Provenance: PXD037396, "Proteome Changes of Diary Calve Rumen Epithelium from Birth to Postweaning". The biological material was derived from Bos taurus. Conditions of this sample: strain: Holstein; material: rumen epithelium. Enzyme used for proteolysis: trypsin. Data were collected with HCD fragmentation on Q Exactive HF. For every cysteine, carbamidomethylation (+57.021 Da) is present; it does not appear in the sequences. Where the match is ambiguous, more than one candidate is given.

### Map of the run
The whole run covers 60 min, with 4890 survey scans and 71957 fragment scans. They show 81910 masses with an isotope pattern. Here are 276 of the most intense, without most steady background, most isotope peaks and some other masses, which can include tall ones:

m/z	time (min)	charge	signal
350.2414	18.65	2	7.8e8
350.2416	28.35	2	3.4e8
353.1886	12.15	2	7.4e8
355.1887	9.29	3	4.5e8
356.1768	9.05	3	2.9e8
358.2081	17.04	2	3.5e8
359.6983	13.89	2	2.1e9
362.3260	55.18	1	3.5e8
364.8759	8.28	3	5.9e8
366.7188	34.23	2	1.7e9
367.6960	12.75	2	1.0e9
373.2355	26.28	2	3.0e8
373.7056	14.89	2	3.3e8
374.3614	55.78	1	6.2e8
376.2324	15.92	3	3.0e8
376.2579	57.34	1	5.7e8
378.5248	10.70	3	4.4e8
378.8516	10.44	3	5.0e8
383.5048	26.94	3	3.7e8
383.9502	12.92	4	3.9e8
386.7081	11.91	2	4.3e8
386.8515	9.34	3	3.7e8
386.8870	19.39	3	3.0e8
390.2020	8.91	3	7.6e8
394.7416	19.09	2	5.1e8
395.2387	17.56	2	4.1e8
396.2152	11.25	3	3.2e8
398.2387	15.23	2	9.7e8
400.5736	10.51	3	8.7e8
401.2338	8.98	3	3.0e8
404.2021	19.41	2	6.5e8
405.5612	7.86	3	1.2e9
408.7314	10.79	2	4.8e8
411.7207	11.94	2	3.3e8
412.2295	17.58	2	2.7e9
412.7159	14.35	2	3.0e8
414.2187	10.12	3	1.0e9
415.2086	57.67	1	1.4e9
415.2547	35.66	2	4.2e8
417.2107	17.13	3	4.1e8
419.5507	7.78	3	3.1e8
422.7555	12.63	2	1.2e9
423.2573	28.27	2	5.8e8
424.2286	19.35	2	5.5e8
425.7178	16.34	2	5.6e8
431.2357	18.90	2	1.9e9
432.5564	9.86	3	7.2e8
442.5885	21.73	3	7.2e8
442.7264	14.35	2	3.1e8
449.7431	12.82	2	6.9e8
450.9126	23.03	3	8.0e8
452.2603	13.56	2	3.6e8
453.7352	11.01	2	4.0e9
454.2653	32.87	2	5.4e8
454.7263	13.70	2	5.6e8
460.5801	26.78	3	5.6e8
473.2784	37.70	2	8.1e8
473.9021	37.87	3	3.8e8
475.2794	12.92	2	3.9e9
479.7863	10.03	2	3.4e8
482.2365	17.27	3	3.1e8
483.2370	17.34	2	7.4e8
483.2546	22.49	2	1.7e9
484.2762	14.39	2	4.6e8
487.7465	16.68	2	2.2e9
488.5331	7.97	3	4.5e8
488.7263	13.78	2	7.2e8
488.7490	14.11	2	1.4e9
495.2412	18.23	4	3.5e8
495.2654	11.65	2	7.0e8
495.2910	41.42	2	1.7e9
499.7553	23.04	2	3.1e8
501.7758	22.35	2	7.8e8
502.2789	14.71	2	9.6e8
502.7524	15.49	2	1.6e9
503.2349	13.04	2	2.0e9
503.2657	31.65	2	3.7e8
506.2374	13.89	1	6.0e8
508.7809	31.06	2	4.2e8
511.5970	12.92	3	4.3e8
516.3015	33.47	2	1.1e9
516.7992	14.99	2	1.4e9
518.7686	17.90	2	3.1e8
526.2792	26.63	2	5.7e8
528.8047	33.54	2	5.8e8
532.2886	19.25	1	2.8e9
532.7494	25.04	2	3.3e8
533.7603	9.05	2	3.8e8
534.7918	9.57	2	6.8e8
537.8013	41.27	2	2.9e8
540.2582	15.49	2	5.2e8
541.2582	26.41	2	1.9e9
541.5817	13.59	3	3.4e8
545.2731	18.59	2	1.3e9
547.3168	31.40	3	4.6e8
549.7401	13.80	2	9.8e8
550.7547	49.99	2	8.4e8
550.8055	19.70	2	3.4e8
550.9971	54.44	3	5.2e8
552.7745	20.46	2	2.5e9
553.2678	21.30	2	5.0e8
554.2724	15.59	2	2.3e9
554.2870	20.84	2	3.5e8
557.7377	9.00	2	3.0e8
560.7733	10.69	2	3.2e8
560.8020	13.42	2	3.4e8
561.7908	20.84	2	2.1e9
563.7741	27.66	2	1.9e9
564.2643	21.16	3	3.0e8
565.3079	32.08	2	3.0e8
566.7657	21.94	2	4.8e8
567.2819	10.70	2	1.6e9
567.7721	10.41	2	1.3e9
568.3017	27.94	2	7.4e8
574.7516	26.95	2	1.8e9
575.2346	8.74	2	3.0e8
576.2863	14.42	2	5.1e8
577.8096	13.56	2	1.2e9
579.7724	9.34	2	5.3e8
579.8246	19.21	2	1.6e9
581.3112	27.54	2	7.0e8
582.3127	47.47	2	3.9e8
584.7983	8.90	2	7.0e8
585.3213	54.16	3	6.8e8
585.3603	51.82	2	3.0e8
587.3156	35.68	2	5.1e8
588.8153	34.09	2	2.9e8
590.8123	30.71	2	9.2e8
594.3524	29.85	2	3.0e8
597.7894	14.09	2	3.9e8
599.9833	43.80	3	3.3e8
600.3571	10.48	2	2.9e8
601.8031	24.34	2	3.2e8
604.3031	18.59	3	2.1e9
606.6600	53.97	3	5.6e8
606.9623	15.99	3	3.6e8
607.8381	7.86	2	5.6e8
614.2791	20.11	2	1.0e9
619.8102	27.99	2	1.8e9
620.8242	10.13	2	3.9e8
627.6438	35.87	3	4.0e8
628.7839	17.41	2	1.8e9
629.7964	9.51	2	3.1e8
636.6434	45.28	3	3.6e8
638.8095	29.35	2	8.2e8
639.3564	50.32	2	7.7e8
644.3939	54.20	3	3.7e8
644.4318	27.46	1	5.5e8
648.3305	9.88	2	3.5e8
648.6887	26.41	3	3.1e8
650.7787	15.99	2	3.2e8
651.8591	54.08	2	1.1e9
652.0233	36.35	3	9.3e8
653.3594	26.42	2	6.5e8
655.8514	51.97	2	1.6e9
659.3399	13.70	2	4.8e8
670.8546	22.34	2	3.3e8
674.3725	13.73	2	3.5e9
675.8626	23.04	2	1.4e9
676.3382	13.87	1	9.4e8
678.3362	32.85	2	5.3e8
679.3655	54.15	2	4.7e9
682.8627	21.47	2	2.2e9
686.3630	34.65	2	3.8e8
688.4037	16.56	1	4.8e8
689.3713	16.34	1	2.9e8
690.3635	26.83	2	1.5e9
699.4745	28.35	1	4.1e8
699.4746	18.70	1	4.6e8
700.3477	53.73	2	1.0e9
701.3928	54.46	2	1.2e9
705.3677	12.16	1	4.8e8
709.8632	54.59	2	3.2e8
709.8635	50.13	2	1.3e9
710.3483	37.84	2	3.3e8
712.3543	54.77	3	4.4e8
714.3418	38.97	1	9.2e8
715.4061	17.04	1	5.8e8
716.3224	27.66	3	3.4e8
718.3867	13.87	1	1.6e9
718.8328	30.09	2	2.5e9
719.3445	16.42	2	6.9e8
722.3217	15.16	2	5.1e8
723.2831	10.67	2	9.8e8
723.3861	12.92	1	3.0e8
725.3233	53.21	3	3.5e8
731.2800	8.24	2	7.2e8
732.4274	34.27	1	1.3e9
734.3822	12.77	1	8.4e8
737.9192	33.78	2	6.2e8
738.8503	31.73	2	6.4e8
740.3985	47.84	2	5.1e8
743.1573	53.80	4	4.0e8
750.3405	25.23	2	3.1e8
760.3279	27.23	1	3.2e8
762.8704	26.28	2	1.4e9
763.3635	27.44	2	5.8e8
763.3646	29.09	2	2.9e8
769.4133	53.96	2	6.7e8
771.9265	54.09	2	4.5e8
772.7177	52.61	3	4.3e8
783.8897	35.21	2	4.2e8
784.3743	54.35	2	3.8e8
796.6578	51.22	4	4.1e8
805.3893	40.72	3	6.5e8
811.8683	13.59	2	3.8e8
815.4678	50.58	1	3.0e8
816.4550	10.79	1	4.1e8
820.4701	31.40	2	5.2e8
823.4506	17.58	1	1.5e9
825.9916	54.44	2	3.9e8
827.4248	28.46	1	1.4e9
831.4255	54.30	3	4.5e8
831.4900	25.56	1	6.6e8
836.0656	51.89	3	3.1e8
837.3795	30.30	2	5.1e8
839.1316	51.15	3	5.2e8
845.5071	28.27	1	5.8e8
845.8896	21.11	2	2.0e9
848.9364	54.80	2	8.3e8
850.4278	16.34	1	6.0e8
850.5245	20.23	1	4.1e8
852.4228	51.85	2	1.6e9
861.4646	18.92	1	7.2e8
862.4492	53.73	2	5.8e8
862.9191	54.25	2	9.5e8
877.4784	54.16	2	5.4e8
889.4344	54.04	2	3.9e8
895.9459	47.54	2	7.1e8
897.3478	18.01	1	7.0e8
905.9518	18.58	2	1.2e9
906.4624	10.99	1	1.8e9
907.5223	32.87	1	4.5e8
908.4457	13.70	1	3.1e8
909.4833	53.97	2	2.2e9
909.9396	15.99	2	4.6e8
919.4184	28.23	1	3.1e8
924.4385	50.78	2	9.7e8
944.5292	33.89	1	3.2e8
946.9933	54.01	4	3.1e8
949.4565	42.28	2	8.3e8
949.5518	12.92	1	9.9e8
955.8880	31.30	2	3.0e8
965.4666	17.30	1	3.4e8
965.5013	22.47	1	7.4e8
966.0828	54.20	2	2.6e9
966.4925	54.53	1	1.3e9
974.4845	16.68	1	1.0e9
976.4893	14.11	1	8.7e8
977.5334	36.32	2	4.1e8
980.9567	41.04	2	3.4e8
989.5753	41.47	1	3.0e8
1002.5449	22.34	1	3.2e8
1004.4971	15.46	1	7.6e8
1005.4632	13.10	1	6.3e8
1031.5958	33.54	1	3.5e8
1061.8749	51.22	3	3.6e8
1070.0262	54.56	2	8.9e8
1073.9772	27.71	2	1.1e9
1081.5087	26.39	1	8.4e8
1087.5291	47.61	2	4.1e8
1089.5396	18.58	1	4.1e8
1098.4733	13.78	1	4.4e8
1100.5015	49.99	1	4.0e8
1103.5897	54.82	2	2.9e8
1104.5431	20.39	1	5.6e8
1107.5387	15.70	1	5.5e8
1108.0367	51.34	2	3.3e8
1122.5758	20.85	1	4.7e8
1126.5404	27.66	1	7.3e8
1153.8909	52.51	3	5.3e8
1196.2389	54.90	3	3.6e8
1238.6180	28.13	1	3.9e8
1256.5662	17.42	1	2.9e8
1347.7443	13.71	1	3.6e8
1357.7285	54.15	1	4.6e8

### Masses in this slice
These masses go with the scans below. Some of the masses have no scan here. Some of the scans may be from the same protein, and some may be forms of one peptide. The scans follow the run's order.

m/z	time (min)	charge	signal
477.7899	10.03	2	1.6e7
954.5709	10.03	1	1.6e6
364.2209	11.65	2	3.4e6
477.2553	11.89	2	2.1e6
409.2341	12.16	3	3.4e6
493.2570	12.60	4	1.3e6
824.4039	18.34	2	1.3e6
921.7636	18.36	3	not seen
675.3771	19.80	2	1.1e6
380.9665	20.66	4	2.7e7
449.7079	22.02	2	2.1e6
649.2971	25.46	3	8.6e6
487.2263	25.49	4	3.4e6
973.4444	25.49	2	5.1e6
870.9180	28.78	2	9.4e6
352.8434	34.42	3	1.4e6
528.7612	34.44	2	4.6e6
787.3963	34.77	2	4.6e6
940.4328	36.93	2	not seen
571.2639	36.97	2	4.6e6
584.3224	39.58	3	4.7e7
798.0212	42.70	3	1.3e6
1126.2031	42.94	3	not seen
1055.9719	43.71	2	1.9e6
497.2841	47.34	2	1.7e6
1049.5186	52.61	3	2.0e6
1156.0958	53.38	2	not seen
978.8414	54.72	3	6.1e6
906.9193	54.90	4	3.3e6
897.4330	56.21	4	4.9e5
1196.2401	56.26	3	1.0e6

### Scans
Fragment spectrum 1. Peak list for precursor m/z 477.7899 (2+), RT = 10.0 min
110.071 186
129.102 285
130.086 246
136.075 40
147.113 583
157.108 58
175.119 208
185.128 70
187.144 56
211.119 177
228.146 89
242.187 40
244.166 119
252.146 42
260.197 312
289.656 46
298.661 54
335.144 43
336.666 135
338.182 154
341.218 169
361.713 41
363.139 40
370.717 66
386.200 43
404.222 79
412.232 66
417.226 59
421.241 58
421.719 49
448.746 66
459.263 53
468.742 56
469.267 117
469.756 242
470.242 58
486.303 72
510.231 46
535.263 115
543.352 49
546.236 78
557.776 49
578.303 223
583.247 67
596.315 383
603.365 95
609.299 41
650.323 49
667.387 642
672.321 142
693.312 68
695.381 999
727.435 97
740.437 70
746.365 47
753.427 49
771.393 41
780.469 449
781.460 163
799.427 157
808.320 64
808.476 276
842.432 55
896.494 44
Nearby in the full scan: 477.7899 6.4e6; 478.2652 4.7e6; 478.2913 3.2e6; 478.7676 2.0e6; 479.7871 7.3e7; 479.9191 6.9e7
Fragment assignments:
  695.381 b7
  667.387 a7
  147.113 y1
  780.469 a8
  596.315 b6
  260.197 y2
  129.102 y1-H2O
  808.476 b8
  130.086 y1-NH3
  578.303 b6-H2O
  211.119 b2-NH3
  727.435 y7
  228.146 b2
  412.232 b4
  298.661 b6^2
  543.352 y5
  289.656 b6-H2O^2
  242.187 y2-H2O
Interpretation: ARPSPSVIK - 0.99

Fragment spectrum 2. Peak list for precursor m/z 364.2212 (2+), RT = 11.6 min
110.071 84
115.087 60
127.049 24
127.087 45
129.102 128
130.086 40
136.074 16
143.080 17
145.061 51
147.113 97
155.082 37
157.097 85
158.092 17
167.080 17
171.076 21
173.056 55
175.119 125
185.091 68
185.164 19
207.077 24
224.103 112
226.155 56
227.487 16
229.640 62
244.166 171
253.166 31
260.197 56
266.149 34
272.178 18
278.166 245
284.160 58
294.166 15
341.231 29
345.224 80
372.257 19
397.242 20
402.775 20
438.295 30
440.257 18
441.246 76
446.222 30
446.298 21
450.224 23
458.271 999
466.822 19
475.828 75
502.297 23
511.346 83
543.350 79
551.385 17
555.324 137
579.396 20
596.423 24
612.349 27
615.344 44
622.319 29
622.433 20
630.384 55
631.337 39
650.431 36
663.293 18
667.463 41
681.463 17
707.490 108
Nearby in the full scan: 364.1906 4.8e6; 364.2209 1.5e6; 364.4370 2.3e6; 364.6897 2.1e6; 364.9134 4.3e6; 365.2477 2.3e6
Relative to scan 1, this peptide measures about 227.14 Da lighter. The peaks in common include scan 1's y1, y2 and y5. Shifted by that mass: that scan's b4 to 185.091 (b2 here).
Fragment assignments:
  129.102 y1-H2O
  147.113 y1
  157.097 a2
  543.350 y5
  185.091 b2
  260.197 y2
  630.384 y6
  130.086 y1-NH3
  446.298 y4
  272.178 y5^2
  167.080 b2-H2O
Interpretation: PSPSVIK - 0.70

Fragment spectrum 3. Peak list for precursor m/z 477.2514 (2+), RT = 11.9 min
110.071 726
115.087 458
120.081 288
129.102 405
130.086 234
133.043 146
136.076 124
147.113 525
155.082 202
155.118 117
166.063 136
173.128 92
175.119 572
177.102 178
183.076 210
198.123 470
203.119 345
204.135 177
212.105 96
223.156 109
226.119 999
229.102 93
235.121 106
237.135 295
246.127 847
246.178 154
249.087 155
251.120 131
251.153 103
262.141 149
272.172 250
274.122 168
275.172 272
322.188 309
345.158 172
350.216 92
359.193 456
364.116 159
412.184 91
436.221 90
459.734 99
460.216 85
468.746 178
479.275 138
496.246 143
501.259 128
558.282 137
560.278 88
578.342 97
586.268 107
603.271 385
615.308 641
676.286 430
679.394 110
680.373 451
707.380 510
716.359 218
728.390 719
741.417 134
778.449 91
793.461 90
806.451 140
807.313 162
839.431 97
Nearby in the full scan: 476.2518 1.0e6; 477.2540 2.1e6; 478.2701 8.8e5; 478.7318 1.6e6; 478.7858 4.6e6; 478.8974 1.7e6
Fragment assignments:
  246.127 a2
  110.071 imm H
  147.113 y1
  359.193 y3
  680.373 y6
  129.102 y1-H2O
  322.188 int AIH
  130.086 y1-NH3
  345.158 b3
  274.122 b2
  262.141 y2
  133.043 a1
  496.246 y4
  793.461 y7
Interpretation: CLAIHPDK - 0.90

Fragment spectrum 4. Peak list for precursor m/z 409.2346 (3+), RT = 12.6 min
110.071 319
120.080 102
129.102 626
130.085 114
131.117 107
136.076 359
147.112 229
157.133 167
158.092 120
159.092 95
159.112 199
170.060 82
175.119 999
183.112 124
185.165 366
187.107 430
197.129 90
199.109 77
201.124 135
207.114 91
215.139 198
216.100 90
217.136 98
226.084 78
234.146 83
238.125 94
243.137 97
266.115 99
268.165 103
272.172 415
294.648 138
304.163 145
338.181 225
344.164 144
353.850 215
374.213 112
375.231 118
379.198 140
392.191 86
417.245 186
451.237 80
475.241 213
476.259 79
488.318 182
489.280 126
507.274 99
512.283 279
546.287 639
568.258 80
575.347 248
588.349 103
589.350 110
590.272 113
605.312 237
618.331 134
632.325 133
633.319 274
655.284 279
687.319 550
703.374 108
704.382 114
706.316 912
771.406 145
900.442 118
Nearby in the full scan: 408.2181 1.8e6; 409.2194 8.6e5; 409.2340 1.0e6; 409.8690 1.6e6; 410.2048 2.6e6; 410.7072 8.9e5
Fragment assignments:
  175.119 y1
  272.172 y2
  185.165 a2
  512.283 y4-NH3
  771.406 y6
  158.092 y1-NH3
  900.442 y7
  507.274 y8^2
Interpretation: LVIENQEKPR - 0.99

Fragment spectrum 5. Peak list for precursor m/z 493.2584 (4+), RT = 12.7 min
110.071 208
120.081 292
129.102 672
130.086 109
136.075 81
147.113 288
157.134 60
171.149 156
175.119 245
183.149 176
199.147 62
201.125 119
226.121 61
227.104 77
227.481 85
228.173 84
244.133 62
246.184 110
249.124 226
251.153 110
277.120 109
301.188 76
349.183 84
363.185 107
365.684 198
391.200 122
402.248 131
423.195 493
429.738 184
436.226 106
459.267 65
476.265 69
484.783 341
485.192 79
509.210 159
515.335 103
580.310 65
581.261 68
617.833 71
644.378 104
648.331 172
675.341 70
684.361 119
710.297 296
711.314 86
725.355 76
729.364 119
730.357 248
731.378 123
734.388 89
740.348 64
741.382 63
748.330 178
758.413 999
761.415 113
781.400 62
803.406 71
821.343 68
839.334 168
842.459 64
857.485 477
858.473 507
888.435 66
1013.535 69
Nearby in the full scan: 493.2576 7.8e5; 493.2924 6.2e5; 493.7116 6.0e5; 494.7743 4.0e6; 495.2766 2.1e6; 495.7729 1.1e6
Fragment assignments:
  129.102 y1-H2O
  858.473 y7
  147.113 y1
  429.738 y7^2
  761.415 y6
  130.086 y1-NH3
  136.075 imm Y
  244.133 y4-NH3^2
Interpretation: GEALTGAPLDNAPKEYPPK isolated at M+2 - 0.55

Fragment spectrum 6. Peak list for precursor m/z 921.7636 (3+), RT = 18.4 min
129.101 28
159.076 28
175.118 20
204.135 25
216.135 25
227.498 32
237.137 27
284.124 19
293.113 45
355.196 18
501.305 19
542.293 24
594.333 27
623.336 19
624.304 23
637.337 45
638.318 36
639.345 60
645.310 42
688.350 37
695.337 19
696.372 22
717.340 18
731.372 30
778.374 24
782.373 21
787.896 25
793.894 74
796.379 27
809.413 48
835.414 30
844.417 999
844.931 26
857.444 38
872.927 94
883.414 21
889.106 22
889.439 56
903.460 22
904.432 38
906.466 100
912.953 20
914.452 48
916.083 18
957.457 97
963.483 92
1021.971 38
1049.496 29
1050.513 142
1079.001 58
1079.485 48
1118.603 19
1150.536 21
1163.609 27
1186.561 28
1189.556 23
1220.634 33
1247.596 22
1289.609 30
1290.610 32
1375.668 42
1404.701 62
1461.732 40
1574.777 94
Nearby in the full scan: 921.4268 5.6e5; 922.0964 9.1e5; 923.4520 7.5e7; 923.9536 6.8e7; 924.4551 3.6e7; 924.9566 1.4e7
Fragment assignments:
  957.457 y17^2
  793.894 y14^2
  1079.001 y19^2
  637.337 y11^2
  293.113 b2
  1021.971 y18^2
  1186.561 y21^2
  594.333 y5
  175.118 y1
  916.083 precursor-NH3^3
Interpretation: YEVSKNEPDDSPEPAERPEPPQPR - 0.90

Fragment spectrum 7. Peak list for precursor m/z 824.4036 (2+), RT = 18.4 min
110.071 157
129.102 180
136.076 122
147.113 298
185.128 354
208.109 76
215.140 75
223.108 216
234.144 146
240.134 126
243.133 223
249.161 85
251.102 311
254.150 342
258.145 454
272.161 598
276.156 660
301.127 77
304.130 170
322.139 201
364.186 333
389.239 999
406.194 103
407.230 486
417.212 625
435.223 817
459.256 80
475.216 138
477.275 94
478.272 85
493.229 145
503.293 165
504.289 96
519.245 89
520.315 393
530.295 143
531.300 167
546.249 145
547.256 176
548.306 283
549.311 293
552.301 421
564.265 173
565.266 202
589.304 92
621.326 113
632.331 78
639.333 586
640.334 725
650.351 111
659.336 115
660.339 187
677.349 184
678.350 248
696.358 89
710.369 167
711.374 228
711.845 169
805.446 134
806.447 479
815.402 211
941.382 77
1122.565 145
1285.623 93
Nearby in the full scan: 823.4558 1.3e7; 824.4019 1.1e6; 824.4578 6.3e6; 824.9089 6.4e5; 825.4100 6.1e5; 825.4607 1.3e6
Fragment assignments:
  147.113 y1
  815.402 precursor-H2O^2
  129.102 y1-H2O
  711.845 y13^2
  110.071 imm H
  234.144 y2
  1122.565 y11
  136.076 imm Y
  1285.623 y12
  941.382 b9-NH3
  208.109 b2-H2O
Interpretation: QPHYSSSGNLETLSK - 0.90

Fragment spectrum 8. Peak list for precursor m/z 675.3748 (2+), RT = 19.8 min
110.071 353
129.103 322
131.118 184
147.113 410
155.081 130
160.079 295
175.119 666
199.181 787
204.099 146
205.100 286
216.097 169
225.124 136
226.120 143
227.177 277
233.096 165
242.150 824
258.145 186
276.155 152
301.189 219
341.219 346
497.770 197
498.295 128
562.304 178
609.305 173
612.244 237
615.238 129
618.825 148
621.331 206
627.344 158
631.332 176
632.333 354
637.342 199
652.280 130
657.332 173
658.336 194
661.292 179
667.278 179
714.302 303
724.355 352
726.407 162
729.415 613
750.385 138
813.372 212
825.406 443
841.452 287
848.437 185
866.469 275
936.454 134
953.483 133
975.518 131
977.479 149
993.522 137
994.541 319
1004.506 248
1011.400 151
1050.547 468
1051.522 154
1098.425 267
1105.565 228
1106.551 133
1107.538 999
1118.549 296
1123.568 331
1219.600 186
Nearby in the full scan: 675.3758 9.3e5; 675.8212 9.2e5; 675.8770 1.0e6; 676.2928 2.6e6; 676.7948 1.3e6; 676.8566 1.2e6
Fragment assignments:
  199.181 a2
  729.415 y7
  147.113 y1
  110.071 imm H
  1123.568 y11
  129.103 y1-H2O
  994.541 y10
  227.177 b2
  866.469 y8
  1105.565 y11-H2O
  621.331 b6
  497.770 y10^2
  258.145 y2-H2O
  276.155 y2
  618.825 y12^2
  1106.551 y11-NH3
  975.518 b10
Interpretation: LIEGAHPGSLVEK - 0.99

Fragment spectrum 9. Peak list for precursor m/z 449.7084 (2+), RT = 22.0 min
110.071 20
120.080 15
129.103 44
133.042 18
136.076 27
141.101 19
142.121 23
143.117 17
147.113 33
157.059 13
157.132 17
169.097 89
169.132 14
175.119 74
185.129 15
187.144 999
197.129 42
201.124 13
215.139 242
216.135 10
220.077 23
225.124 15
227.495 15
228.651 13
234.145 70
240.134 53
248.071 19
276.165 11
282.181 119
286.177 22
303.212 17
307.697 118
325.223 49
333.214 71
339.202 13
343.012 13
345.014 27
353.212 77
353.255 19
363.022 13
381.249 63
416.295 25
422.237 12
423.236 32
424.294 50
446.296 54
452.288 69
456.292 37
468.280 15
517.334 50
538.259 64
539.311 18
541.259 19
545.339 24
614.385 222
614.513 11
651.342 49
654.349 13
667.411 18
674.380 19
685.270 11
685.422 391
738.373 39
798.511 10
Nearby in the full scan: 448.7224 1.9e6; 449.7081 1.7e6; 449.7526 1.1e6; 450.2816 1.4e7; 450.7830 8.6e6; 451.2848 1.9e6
Fragment assignments:
  175.119 y1
  538.259 y4
  651.342 y5
  738.373 y6
  423.236 y3
  220.077 a2
  248.071 b2
  133.042 a1
  120.080 imm F
  276.165 y2
Interpretation: CSIDFTR - 0.90
Probable co-eluting peptide: TIAPALVSK (2+), giving y1 147.113, b2 215.139, y2 234.145, b3 286.177, y3 333.214, y4 446.296, y5 517.334, y6 614.385, y7 685.422

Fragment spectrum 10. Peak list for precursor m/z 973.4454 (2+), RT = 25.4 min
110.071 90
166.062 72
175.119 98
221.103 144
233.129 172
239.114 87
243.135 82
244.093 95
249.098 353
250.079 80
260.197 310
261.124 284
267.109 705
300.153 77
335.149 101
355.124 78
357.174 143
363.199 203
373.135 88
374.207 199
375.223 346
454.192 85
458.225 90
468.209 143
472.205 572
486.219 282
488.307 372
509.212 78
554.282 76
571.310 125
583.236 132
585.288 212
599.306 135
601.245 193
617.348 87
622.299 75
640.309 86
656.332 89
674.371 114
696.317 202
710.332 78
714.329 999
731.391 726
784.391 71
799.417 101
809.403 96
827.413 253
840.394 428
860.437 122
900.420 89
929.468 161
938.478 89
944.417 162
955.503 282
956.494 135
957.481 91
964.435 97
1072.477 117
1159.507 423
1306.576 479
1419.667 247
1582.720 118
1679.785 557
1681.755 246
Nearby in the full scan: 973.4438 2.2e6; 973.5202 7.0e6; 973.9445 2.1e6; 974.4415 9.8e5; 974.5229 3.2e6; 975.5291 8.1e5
Fragment assignments:
  267.109 b2
  472.205 y3
  1679.785 y13
  1306.576 y10
  840.394 y13^2
  1159.507 y9
  249.098 b2-H2O
  261.124 int PY
  1419.667 y11
  585.288 y4
  374.207 int PYL
  233.129 int PY-CO
  944.417 y7
  1582.720 y12
  1072.477 y8
  335.149 y2
  175.119 y1
  964.435 precursor-H2O^2
  110.071 imm H
  900.420 y14-NH3^2
  656.332 y5
  239.114 a2
  640.309 b5
  509.212 b4-H2O
  710.332 y11^2
  622.299 b5-H2O
  784.391 y6
Interpretation: EHPYLFSQCQAIHCR - 0.99

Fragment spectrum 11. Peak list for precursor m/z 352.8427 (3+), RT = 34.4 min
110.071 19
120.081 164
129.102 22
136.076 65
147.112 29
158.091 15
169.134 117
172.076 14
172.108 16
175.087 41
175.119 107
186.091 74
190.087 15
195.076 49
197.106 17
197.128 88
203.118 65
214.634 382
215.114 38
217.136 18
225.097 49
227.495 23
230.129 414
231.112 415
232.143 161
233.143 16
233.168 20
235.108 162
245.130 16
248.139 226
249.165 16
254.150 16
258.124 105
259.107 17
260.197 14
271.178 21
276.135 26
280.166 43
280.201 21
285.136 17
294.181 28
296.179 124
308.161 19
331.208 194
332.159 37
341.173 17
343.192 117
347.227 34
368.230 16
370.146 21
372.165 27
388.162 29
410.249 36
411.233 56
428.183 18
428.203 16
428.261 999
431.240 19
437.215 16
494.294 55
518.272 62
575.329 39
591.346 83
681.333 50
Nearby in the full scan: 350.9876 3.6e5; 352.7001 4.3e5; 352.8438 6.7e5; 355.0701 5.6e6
Fragment assignments:
  120.081 imm F
  235.108 a2
  136.076 imm Y
  518.272 y4
  681.333 y5
  147.112 y1
  294.181 y2
  129.102 y1-H2O
  431.240 y3
  110.071 imm H
  341.173 y5^2
Interpretation: DFLYSHFK - 0.90

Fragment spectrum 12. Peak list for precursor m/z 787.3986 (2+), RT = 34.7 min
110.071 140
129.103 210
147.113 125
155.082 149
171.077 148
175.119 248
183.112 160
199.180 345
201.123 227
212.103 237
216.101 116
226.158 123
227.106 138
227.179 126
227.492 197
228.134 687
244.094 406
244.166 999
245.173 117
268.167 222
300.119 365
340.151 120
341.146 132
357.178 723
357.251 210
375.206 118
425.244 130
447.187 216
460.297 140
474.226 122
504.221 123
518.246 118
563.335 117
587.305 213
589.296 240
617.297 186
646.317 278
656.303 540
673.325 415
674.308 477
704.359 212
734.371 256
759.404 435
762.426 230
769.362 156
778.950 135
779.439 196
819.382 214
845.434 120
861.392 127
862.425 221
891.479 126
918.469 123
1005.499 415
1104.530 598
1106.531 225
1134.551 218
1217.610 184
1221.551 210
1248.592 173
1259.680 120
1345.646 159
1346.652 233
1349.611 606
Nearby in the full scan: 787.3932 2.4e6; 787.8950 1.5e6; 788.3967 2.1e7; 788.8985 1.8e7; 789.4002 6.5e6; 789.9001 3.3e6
Fragment assignments:
  244.166 y2
  357.178 b3
  228.134 b2
  1104.530 y9
  734.371 y6
  1346.652 y11
  862.425 y7
  587.305 y5
  129.103 y1-H2O
  1217.610 y10
  147.113 y1
  474.226 y4
  340.151 b3-NH3
Interpretation: INEINQQFLDDPK - 0.99

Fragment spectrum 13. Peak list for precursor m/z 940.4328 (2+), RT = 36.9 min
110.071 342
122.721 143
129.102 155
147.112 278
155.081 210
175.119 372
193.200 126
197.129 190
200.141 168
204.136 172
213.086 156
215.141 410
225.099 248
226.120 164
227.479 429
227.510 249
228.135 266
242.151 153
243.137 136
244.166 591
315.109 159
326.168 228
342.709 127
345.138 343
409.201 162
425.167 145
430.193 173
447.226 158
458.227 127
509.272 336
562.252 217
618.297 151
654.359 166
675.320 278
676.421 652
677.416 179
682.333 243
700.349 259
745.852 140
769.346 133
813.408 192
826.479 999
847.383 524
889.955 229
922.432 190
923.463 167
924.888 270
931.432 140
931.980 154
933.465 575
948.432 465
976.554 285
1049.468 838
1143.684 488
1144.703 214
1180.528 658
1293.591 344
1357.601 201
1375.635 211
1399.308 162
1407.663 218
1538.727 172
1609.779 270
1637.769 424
Fragment assignments:
  1049.468 y10
  1180.528 y11
  847.383 y8
  948.432 y9
  1637.769 y15
  215.141 a2
  1293.591 y12
  147.112 y1
  675.320 y6
  700.349 b6
  682.333 b6-H2O
  326.168 b3-H2O
  1407.663 y13
  562.252 y5
  430.193 y4-NH3
  204.136 y2
  447.226 y4
  129.102 y1-H2O
  931.432 precursor-H2O^2
  243.137 b2
  458.227 int ITEN
Interpretation: EITENLMTTGDLDQDGK - 0.99

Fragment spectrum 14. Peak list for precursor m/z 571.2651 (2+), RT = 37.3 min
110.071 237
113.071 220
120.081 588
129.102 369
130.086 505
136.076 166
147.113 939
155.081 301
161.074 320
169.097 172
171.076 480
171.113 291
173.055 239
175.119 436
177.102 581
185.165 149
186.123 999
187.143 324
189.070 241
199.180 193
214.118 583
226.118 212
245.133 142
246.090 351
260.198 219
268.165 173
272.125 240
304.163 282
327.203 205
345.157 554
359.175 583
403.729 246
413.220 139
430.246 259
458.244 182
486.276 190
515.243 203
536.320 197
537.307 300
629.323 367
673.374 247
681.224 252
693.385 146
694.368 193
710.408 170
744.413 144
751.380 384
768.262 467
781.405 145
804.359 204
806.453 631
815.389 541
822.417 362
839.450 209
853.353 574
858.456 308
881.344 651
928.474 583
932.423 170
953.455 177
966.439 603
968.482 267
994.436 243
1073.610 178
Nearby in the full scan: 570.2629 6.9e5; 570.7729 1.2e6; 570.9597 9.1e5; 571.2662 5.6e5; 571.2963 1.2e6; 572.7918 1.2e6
Fragment assignments:
  147.113 y1
  120.081 imm F
  130.086 y1-NH3
  751.380 y7
  129.102 y1-H2O
  822.417 y8
  161.074 a2
  189.070 b2
  953.455 y9
Interpretation: GMMAGPMATFK - 0.99

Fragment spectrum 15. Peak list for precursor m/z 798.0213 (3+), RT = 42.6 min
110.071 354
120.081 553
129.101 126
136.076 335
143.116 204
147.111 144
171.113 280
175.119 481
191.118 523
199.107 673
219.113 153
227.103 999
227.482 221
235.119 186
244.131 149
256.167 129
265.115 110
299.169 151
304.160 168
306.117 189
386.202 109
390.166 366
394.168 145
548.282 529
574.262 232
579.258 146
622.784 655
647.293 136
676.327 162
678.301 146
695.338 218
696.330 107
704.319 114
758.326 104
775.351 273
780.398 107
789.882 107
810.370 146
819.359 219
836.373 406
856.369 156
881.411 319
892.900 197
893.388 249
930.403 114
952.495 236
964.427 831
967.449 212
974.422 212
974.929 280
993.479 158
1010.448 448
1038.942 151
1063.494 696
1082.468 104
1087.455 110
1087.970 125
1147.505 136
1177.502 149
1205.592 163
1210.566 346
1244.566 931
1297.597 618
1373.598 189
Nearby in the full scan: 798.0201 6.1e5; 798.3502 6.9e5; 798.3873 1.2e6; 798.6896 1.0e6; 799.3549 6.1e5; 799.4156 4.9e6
Fragment assignments:
  1244.566 y11
  622.784 y11^2
  120.081 imm F
  191.118 a2
  175.119 y1
  1010.448 y9
  390.166 int PEY
  110.071 imm H
  136.076 imm Y
  881.411 y8
  974.929 y16^2 M+1
  574.262 y10^2
  819.359 y14^2
  695.338 y6
  974.422 y16^2
  892.900 y15^2
  1373.598 y12
  219.113 b2
  1038.942 y17^2
  678.301 y12-H2O^2
  810.370 y7
  1147.505 y10
  1087.455 y18^2
Interpretation: AFPEYFTYEPHEADATQGYR - 0.99
Probable co-eluting peptide: GLQSFVQCQPFER (2+), giving b2 171.113, b3 299.169, y2 304.160, b4 386.202, y4 548.282, y6 836.373, y7 964.427, y8 1063.494, y9 1210.566, y10 1297.597

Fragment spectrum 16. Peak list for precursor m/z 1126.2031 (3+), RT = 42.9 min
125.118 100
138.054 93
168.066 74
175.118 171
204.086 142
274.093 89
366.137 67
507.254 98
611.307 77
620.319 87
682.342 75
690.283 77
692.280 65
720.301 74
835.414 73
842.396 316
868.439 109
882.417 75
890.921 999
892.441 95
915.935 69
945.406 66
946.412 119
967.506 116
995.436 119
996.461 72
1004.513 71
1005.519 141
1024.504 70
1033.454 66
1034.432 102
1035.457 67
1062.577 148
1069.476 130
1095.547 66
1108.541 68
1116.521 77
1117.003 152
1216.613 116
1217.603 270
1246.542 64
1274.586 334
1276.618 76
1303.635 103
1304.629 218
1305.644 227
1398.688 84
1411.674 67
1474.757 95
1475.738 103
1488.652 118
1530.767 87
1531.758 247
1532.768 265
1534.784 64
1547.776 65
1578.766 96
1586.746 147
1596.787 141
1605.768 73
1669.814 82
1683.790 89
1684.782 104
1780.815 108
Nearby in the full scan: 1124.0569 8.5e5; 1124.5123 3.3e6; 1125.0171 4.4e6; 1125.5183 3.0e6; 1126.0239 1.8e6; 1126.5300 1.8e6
Fragment assignments:
  890.921 y16^2
  1274.586 y11
  842.396 y15^2
  1304.629 y24^2
  175.118 y1
  1586.746 y14
  1596.787 b16
  967.506 b10
  868.439 b9
  1780.815 y16
  1684.782 y15 M+1
  507.254 int PPPSQ
  1578.766 b16-H2O
  1683.790 y15
  1398.688 b14
  611.307 int PPSSIE
  882.417 y16-NH3^2
  682.342 b7
  1095.547 b11
Interpretation: APPSSIESVVQSDTPTPPPSQPLNETAEEESR - 0.90

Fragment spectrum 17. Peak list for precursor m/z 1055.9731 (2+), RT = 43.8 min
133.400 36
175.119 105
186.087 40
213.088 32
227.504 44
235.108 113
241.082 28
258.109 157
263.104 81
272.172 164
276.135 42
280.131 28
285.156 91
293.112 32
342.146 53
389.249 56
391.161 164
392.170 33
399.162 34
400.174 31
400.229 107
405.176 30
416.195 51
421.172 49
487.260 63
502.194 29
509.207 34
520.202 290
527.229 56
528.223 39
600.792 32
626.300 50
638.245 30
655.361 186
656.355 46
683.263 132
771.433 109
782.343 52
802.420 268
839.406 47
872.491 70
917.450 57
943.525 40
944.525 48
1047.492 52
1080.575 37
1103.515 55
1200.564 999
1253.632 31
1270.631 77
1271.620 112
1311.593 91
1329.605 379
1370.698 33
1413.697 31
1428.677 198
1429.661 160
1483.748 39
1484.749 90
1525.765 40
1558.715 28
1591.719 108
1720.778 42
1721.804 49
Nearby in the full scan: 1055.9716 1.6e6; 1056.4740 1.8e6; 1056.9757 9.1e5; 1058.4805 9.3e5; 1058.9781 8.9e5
Fragment assignments:
  1200.564 y11
  1329.605 y12
  520.202 b4
  802.420 y7
  1428.677 y13
  655.361 y6
  391.161 b3
  258.109 int QE
  683.263 b5
  235.108 a2
  1591.719 y14
  400.229 y3
  175.119 y1
  1311.593 y12-H2O
  263.104 b2
  487.260 y4
  917.450 y8
  1103.515 y10
  782.343 b6
  421.172 int QEY
  276.135 int FQ
  1720.778 y15
  600.792 y11^2
  293.112 int EY
  405.176 int FQE
  502.194 b4-H2O
Interpretation: DFQEYVEPGEDFPASPQR - 0.99

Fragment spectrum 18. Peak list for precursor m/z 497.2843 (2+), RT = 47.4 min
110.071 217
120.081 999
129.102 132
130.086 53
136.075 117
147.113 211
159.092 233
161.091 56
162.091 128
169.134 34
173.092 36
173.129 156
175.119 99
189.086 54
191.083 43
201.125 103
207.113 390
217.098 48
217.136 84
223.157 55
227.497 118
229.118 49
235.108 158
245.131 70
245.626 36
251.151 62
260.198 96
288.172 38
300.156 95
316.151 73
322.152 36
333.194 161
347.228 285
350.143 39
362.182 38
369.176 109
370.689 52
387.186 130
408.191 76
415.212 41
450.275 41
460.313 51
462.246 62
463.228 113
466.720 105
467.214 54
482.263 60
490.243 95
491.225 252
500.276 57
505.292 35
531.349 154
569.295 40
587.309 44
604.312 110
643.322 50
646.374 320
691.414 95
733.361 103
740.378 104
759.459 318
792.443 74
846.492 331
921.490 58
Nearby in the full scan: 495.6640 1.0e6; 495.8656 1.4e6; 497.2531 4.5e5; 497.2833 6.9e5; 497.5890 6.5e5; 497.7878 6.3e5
Fragment assignments:
  120.081 imm F
  207.113 a2
  846.492 y8
  646.374 y6
  759.459 y7
  347.228 y3
  147.113 y1
  235.108 b2
  173.129 int SL-CO
  531.349 y5
  129.102 y1-H2O
  387.186 int SLDA
  201.125 int SL
  260.198 y2
  300.156 int LDA
  316.151 int SLD
  130.086 y1-NH3
  460.313 y4
  229.118 int LD
  217.098 b2-H2O
Interpretation: FSLDAISLK - 0.99

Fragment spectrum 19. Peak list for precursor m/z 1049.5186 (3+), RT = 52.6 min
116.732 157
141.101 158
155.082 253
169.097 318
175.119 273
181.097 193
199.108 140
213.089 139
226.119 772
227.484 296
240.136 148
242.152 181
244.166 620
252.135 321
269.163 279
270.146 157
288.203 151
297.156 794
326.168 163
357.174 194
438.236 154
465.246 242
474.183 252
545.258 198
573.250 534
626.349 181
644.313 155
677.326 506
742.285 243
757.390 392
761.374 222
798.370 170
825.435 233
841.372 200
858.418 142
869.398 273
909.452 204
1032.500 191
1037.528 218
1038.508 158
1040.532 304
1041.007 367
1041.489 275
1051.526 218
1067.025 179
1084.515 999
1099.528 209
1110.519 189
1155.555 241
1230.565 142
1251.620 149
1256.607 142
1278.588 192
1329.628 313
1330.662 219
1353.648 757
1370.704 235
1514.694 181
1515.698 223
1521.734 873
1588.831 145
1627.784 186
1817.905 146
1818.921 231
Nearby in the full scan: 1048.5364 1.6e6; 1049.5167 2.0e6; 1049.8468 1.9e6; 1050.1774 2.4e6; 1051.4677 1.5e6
Fragment assignments:
  1084.515 y10
  1521.734 y15
  297.156 int PGAA
  226.119 int PGA
  1353.648 y13
  244.166 y2
  573.250 int PMGGMV
  677.326 y13^2
  757.390 b7
  252.135 int APT-H2O
  1329.628 b13
  474.183 int PMGGM
  465.246 int PGAAPA
  1155.555 y11
  1818.921 y19 M+1
  761.374 y15^2
  1099.528 b11
  909.452 y19^2
  357.174 b3
  242.152 b2
  626.349 b6
  270.146 int APT
  438.236 b4-H2O
  240.136 int AAP
  1817.905 y19
  1230.565 b12
  1256.607 y12
  858.418 y8
Interpretation: IQDVGLMPMGGMVPGAAPAPTAPEAAEEDVPK - 0.90

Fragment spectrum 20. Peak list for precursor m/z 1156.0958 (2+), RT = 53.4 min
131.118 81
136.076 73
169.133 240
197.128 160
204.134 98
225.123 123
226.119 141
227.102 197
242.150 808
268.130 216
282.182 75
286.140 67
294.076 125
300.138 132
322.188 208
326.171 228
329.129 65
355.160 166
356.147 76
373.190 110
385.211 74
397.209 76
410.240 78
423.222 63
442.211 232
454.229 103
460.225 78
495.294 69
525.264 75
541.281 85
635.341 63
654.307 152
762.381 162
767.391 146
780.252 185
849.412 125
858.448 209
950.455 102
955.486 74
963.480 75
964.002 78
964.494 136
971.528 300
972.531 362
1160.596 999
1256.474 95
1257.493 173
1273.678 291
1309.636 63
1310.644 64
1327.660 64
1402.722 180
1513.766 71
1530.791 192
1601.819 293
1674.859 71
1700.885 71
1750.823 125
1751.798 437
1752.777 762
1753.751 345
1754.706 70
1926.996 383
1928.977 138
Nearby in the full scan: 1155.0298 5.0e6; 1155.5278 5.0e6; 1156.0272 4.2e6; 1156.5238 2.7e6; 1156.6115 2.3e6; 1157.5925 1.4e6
Fragment assignments:
  1160.596 y10
  1926.996 y17
  1601.819 y14
  1273.678 y11
  326.171 int VPE
  268.130 b3-H2O
  322.188 y2
  1530.791 y13
  1402.722 y12
  762.381 y6
  654.307 int PEVAQE
  849.412 y7
  950.455 y8
  964.002 y17^2
  397.209 int PEVA
  525.264 int PEVAQ
  955.486 y17-NH3^2
  385.211 b4
  1700.885 y15
  1513.766 y13-NH3
  286.140 b3
  423.222 int PVPE
Interpretation: STPVPEVAQELPLTSPVEDFR - 0.99

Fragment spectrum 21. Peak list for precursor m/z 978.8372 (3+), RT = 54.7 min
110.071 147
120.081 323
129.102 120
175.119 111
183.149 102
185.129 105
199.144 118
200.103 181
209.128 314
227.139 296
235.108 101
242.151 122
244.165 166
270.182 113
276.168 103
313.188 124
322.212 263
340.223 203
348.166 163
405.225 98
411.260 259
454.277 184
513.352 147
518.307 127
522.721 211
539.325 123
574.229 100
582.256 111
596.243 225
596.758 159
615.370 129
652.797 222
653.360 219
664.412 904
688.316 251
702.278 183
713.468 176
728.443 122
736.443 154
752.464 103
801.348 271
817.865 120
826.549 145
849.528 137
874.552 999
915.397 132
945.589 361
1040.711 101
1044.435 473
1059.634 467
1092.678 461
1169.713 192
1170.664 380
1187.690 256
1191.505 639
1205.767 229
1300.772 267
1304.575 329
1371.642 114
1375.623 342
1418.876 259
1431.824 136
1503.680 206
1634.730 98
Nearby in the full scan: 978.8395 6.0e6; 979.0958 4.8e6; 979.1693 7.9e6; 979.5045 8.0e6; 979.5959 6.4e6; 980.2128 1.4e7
Fragment assignments:
  874.552 y8
  664.412 y6
  1191.505 b10
  1044.435 b9
  1059.634 y10
  1170.664 y11-NH3
  945.589 y9
  1375.623 b12
  1304.575 b11
  120.081 imm F
  801.348 b7
  1300.772 y12
  1187.690 y11
  688.316 b12^2
  652.797 b11^2
  522.721 b9^2
  1503.680 b13
  454.277 y4
  702.278 b6
  200.103 int AQ
  110.071 imm H
  1431.824 y13
  915.397 b8
  518.307 int PLGHI
  313.188 int LAQ
  242.151 int LQ
  129.102 y1-H2O
  817.865 b14^2
  185.129 int LA
  235.108 a2
  574.229 b5
  405.225 int PLGH
  1634.730 b14
Interpretation: DFSSHQVNEFLAQMLQNAPLPLGHIK - 0.99

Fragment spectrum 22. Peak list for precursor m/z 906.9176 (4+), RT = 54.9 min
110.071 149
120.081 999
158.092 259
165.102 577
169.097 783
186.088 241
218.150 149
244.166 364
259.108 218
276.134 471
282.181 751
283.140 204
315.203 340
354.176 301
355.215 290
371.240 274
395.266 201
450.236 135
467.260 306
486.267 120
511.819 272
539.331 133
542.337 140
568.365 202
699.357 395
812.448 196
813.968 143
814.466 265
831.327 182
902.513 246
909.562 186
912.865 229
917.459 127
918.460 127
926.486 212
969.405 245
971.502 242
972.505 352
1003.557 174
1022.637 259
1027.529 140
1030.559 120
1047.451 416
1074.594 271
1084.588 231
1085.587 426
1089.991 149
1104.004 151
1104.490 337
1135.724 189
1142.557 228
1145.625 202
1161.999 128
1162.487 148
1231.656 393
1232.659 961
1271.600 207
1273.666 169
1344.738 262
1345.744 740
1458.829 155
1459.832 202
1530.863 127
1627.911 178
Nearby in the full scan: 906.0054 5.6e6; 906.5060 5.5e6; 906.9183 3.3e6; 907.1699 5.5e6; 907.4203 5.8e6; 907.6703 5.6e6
Fragment assignments:
  120.081 imm F
  276.134 b2
  699.357 y6
  355.215 y3
  1142.557 y10
  259.108 b2-NH3
  926.486 y8
  1271.600 y11
  812.448 y7
  218.150 y2
  110.071 imm H
  1027.529 y9
  539.331 y5
  918.460 b9-H2O M+1
  917.459 b9-H2O
Interpretation: FQSSAVMALQEACEAYLVGLFEDTNLCAIHAK, carrying a calcium ion in place of two protons (+37.947 Da) at an undetermined site - 0.40

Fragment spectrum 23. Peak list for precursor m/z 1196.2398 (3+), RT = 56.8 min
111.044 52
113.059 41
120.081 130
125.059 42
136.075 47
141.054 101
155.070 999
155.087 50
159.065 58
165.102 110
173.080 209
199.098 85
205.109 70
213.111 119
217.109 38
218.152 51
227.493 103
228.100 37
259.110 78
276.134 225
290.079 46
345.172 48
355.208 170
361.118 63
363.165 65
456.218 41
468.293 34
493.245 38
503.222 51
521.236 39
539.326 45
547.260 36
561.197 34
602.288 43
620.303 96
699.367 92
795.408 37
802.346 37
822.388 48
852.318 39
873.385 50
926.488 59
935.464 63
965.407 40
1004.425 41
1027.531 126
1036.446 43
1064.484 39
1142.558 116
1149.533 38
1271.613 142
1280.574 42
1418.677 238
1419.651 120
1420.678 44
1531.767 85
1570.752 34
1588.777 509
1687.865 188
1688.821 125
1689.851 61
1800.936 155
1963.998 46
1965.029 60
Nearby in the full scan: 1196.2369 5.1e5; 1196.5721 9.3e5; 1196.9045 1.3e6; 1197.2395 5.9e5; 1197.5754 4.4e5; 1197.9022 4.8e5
Fragment assignments:
  1588.777 y14
  1418.677 y12
  276.134 b2
  1687.865 y15
  355.208 y3
  1800.936 y16
  1271.613 y11
  120.081 imm F
  1027.531 y9
  1142.558 y10
  620.303 b6
  699.367 y6
  1531.767 y13
  259.110 b2-NH3
  363.165 b3
  361.118 int EAC
  935.464 b9
  926.488 y8
  218.152 y2
  503.222 b5-H2O
  822.388 b8
  136.075 imm Y
  290.079 int CE
  1963.998 y17
  539.326 y5
  602.288 b6-H2O
  521.236 b5
  795.408 y7-NH3
  468.293 y4
  1570.752 y14-H2O
Interpretation: FQSSAVMALQEACEAYLVGLFEDTNLCAIHAK - 0.99

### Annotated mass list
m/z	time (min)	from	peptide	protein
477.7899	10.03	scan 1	ARPSPSVIK	HP1BP3
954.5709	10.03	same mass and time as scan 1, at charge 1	ARPSPSVIK	HP1BP3
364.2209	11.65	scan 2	PSPSVIK (uncertain)	HP1BP3, if the peptide is right
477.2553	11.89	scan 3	CLAIHPDK	EML4
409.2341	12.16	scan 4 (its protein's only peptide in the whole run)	LVIENQEKPR	LYRM4 (rests on one peptide)
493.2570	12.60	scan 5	GEALTGAPLDNAPKEYPPK isolated at M+2 (uncertain)	MRPL12, if the peptide is right
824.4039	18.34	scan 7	QPHYSSSGNLETLSK	OCLN
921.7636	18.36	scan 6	YEVSKNEPDDSPEPAERPEPPQPR	TMX3
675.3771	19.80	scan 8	LIEGAHPGSLVEK	STIM1
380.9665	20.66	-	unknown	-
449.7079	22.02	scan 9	CSIDFTR	LTA4H
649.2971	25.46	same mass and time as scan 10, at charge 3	EHPYLFSQCQAIHCR	LTA4H
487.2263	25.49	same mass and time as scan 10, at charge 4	EHPYLFSQCQAIHCR	LTA4H
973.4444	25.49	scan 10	EHPYLFSQCQAIHCR	LTA4H
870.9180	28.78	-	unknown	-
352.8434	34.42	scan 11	DFLYSHFK	LTA4H
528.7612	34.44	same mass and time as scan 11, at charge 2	DFLYSHFK	LTA4H
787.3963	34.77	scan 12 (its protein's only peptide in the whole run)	INEINQQFLDDPK	AIF1 (rests on one peptide)
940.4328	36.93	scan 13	EITENLMTTGDLDQDGK	LCP1
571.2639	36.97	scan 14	GMMAGPMATFK	GLYR1
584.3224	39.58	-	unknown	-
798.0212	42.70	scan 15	AFPEYFTYEPHEADATQGYR	GYS1
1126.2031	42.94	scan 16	APPSSIESVVQSDTPTPPPSQPLNETAEEESR	EML4
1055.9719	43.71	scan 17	DFQEYVEPGEDFPASPQR	DYNC1LI1
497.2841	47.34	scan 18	FSLDAISLK	DYNC1LI1
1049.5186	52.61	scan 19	IQDVGLMPMGGMVPGAAPAPTAPEAAEEDVPK	MRPL12
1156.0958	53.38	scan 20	STPVPEVAQELPLTSPVEDFR	OCLN
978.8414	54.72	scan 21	DFSSHQVNEFLAQMLQNAPLPLGHIK	LTA4H
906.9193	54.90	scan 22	FQSSAVMALQEACEAYLVGLFEDTNLCAIHAK + a calcium ion in place of two protons (+37.947 Da) (site open) (only a guess)	Histone H3.1 (P68432), if the peptide is right
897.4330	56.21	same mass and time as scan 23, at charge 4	FQSSAVMALQEACEAYLVGLFEDTNLCAIHAK	Histone H3.1 (P68432)
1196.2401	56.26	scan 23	FQSSAVMALQEACEAYLVGLFEDTNLCAIHAK	Histone H3.1 (P68432)

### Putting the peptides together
- Scans 3 and 16: 2 peptides of Echinoderm microtubule-associated protein-like 4 (EML4, A0AAA9S0H3). These scans cover residues 342-349 and 912-943 of its 1009 residues.
- Scans 7 and 20: 2 peptides of Occludin (OCLN, A2VE81). These scans cover residues 344-379 of its 522 residues.
- Scans 9, 10, 11 and 21: 4 peptides of Leukotriene A-4 hydrolase (LTA4H, Q3SZH7). These scans cover residues 26-32, 128-142, 427-434 and 494-519 of its 611 residues.
- Scans 17 and 18: 2 peptides of Dynein light intermediate chain (DYNC1LI1, Q2KII9). These scans cover residues 134-142 and 193-210 of its 524 residues.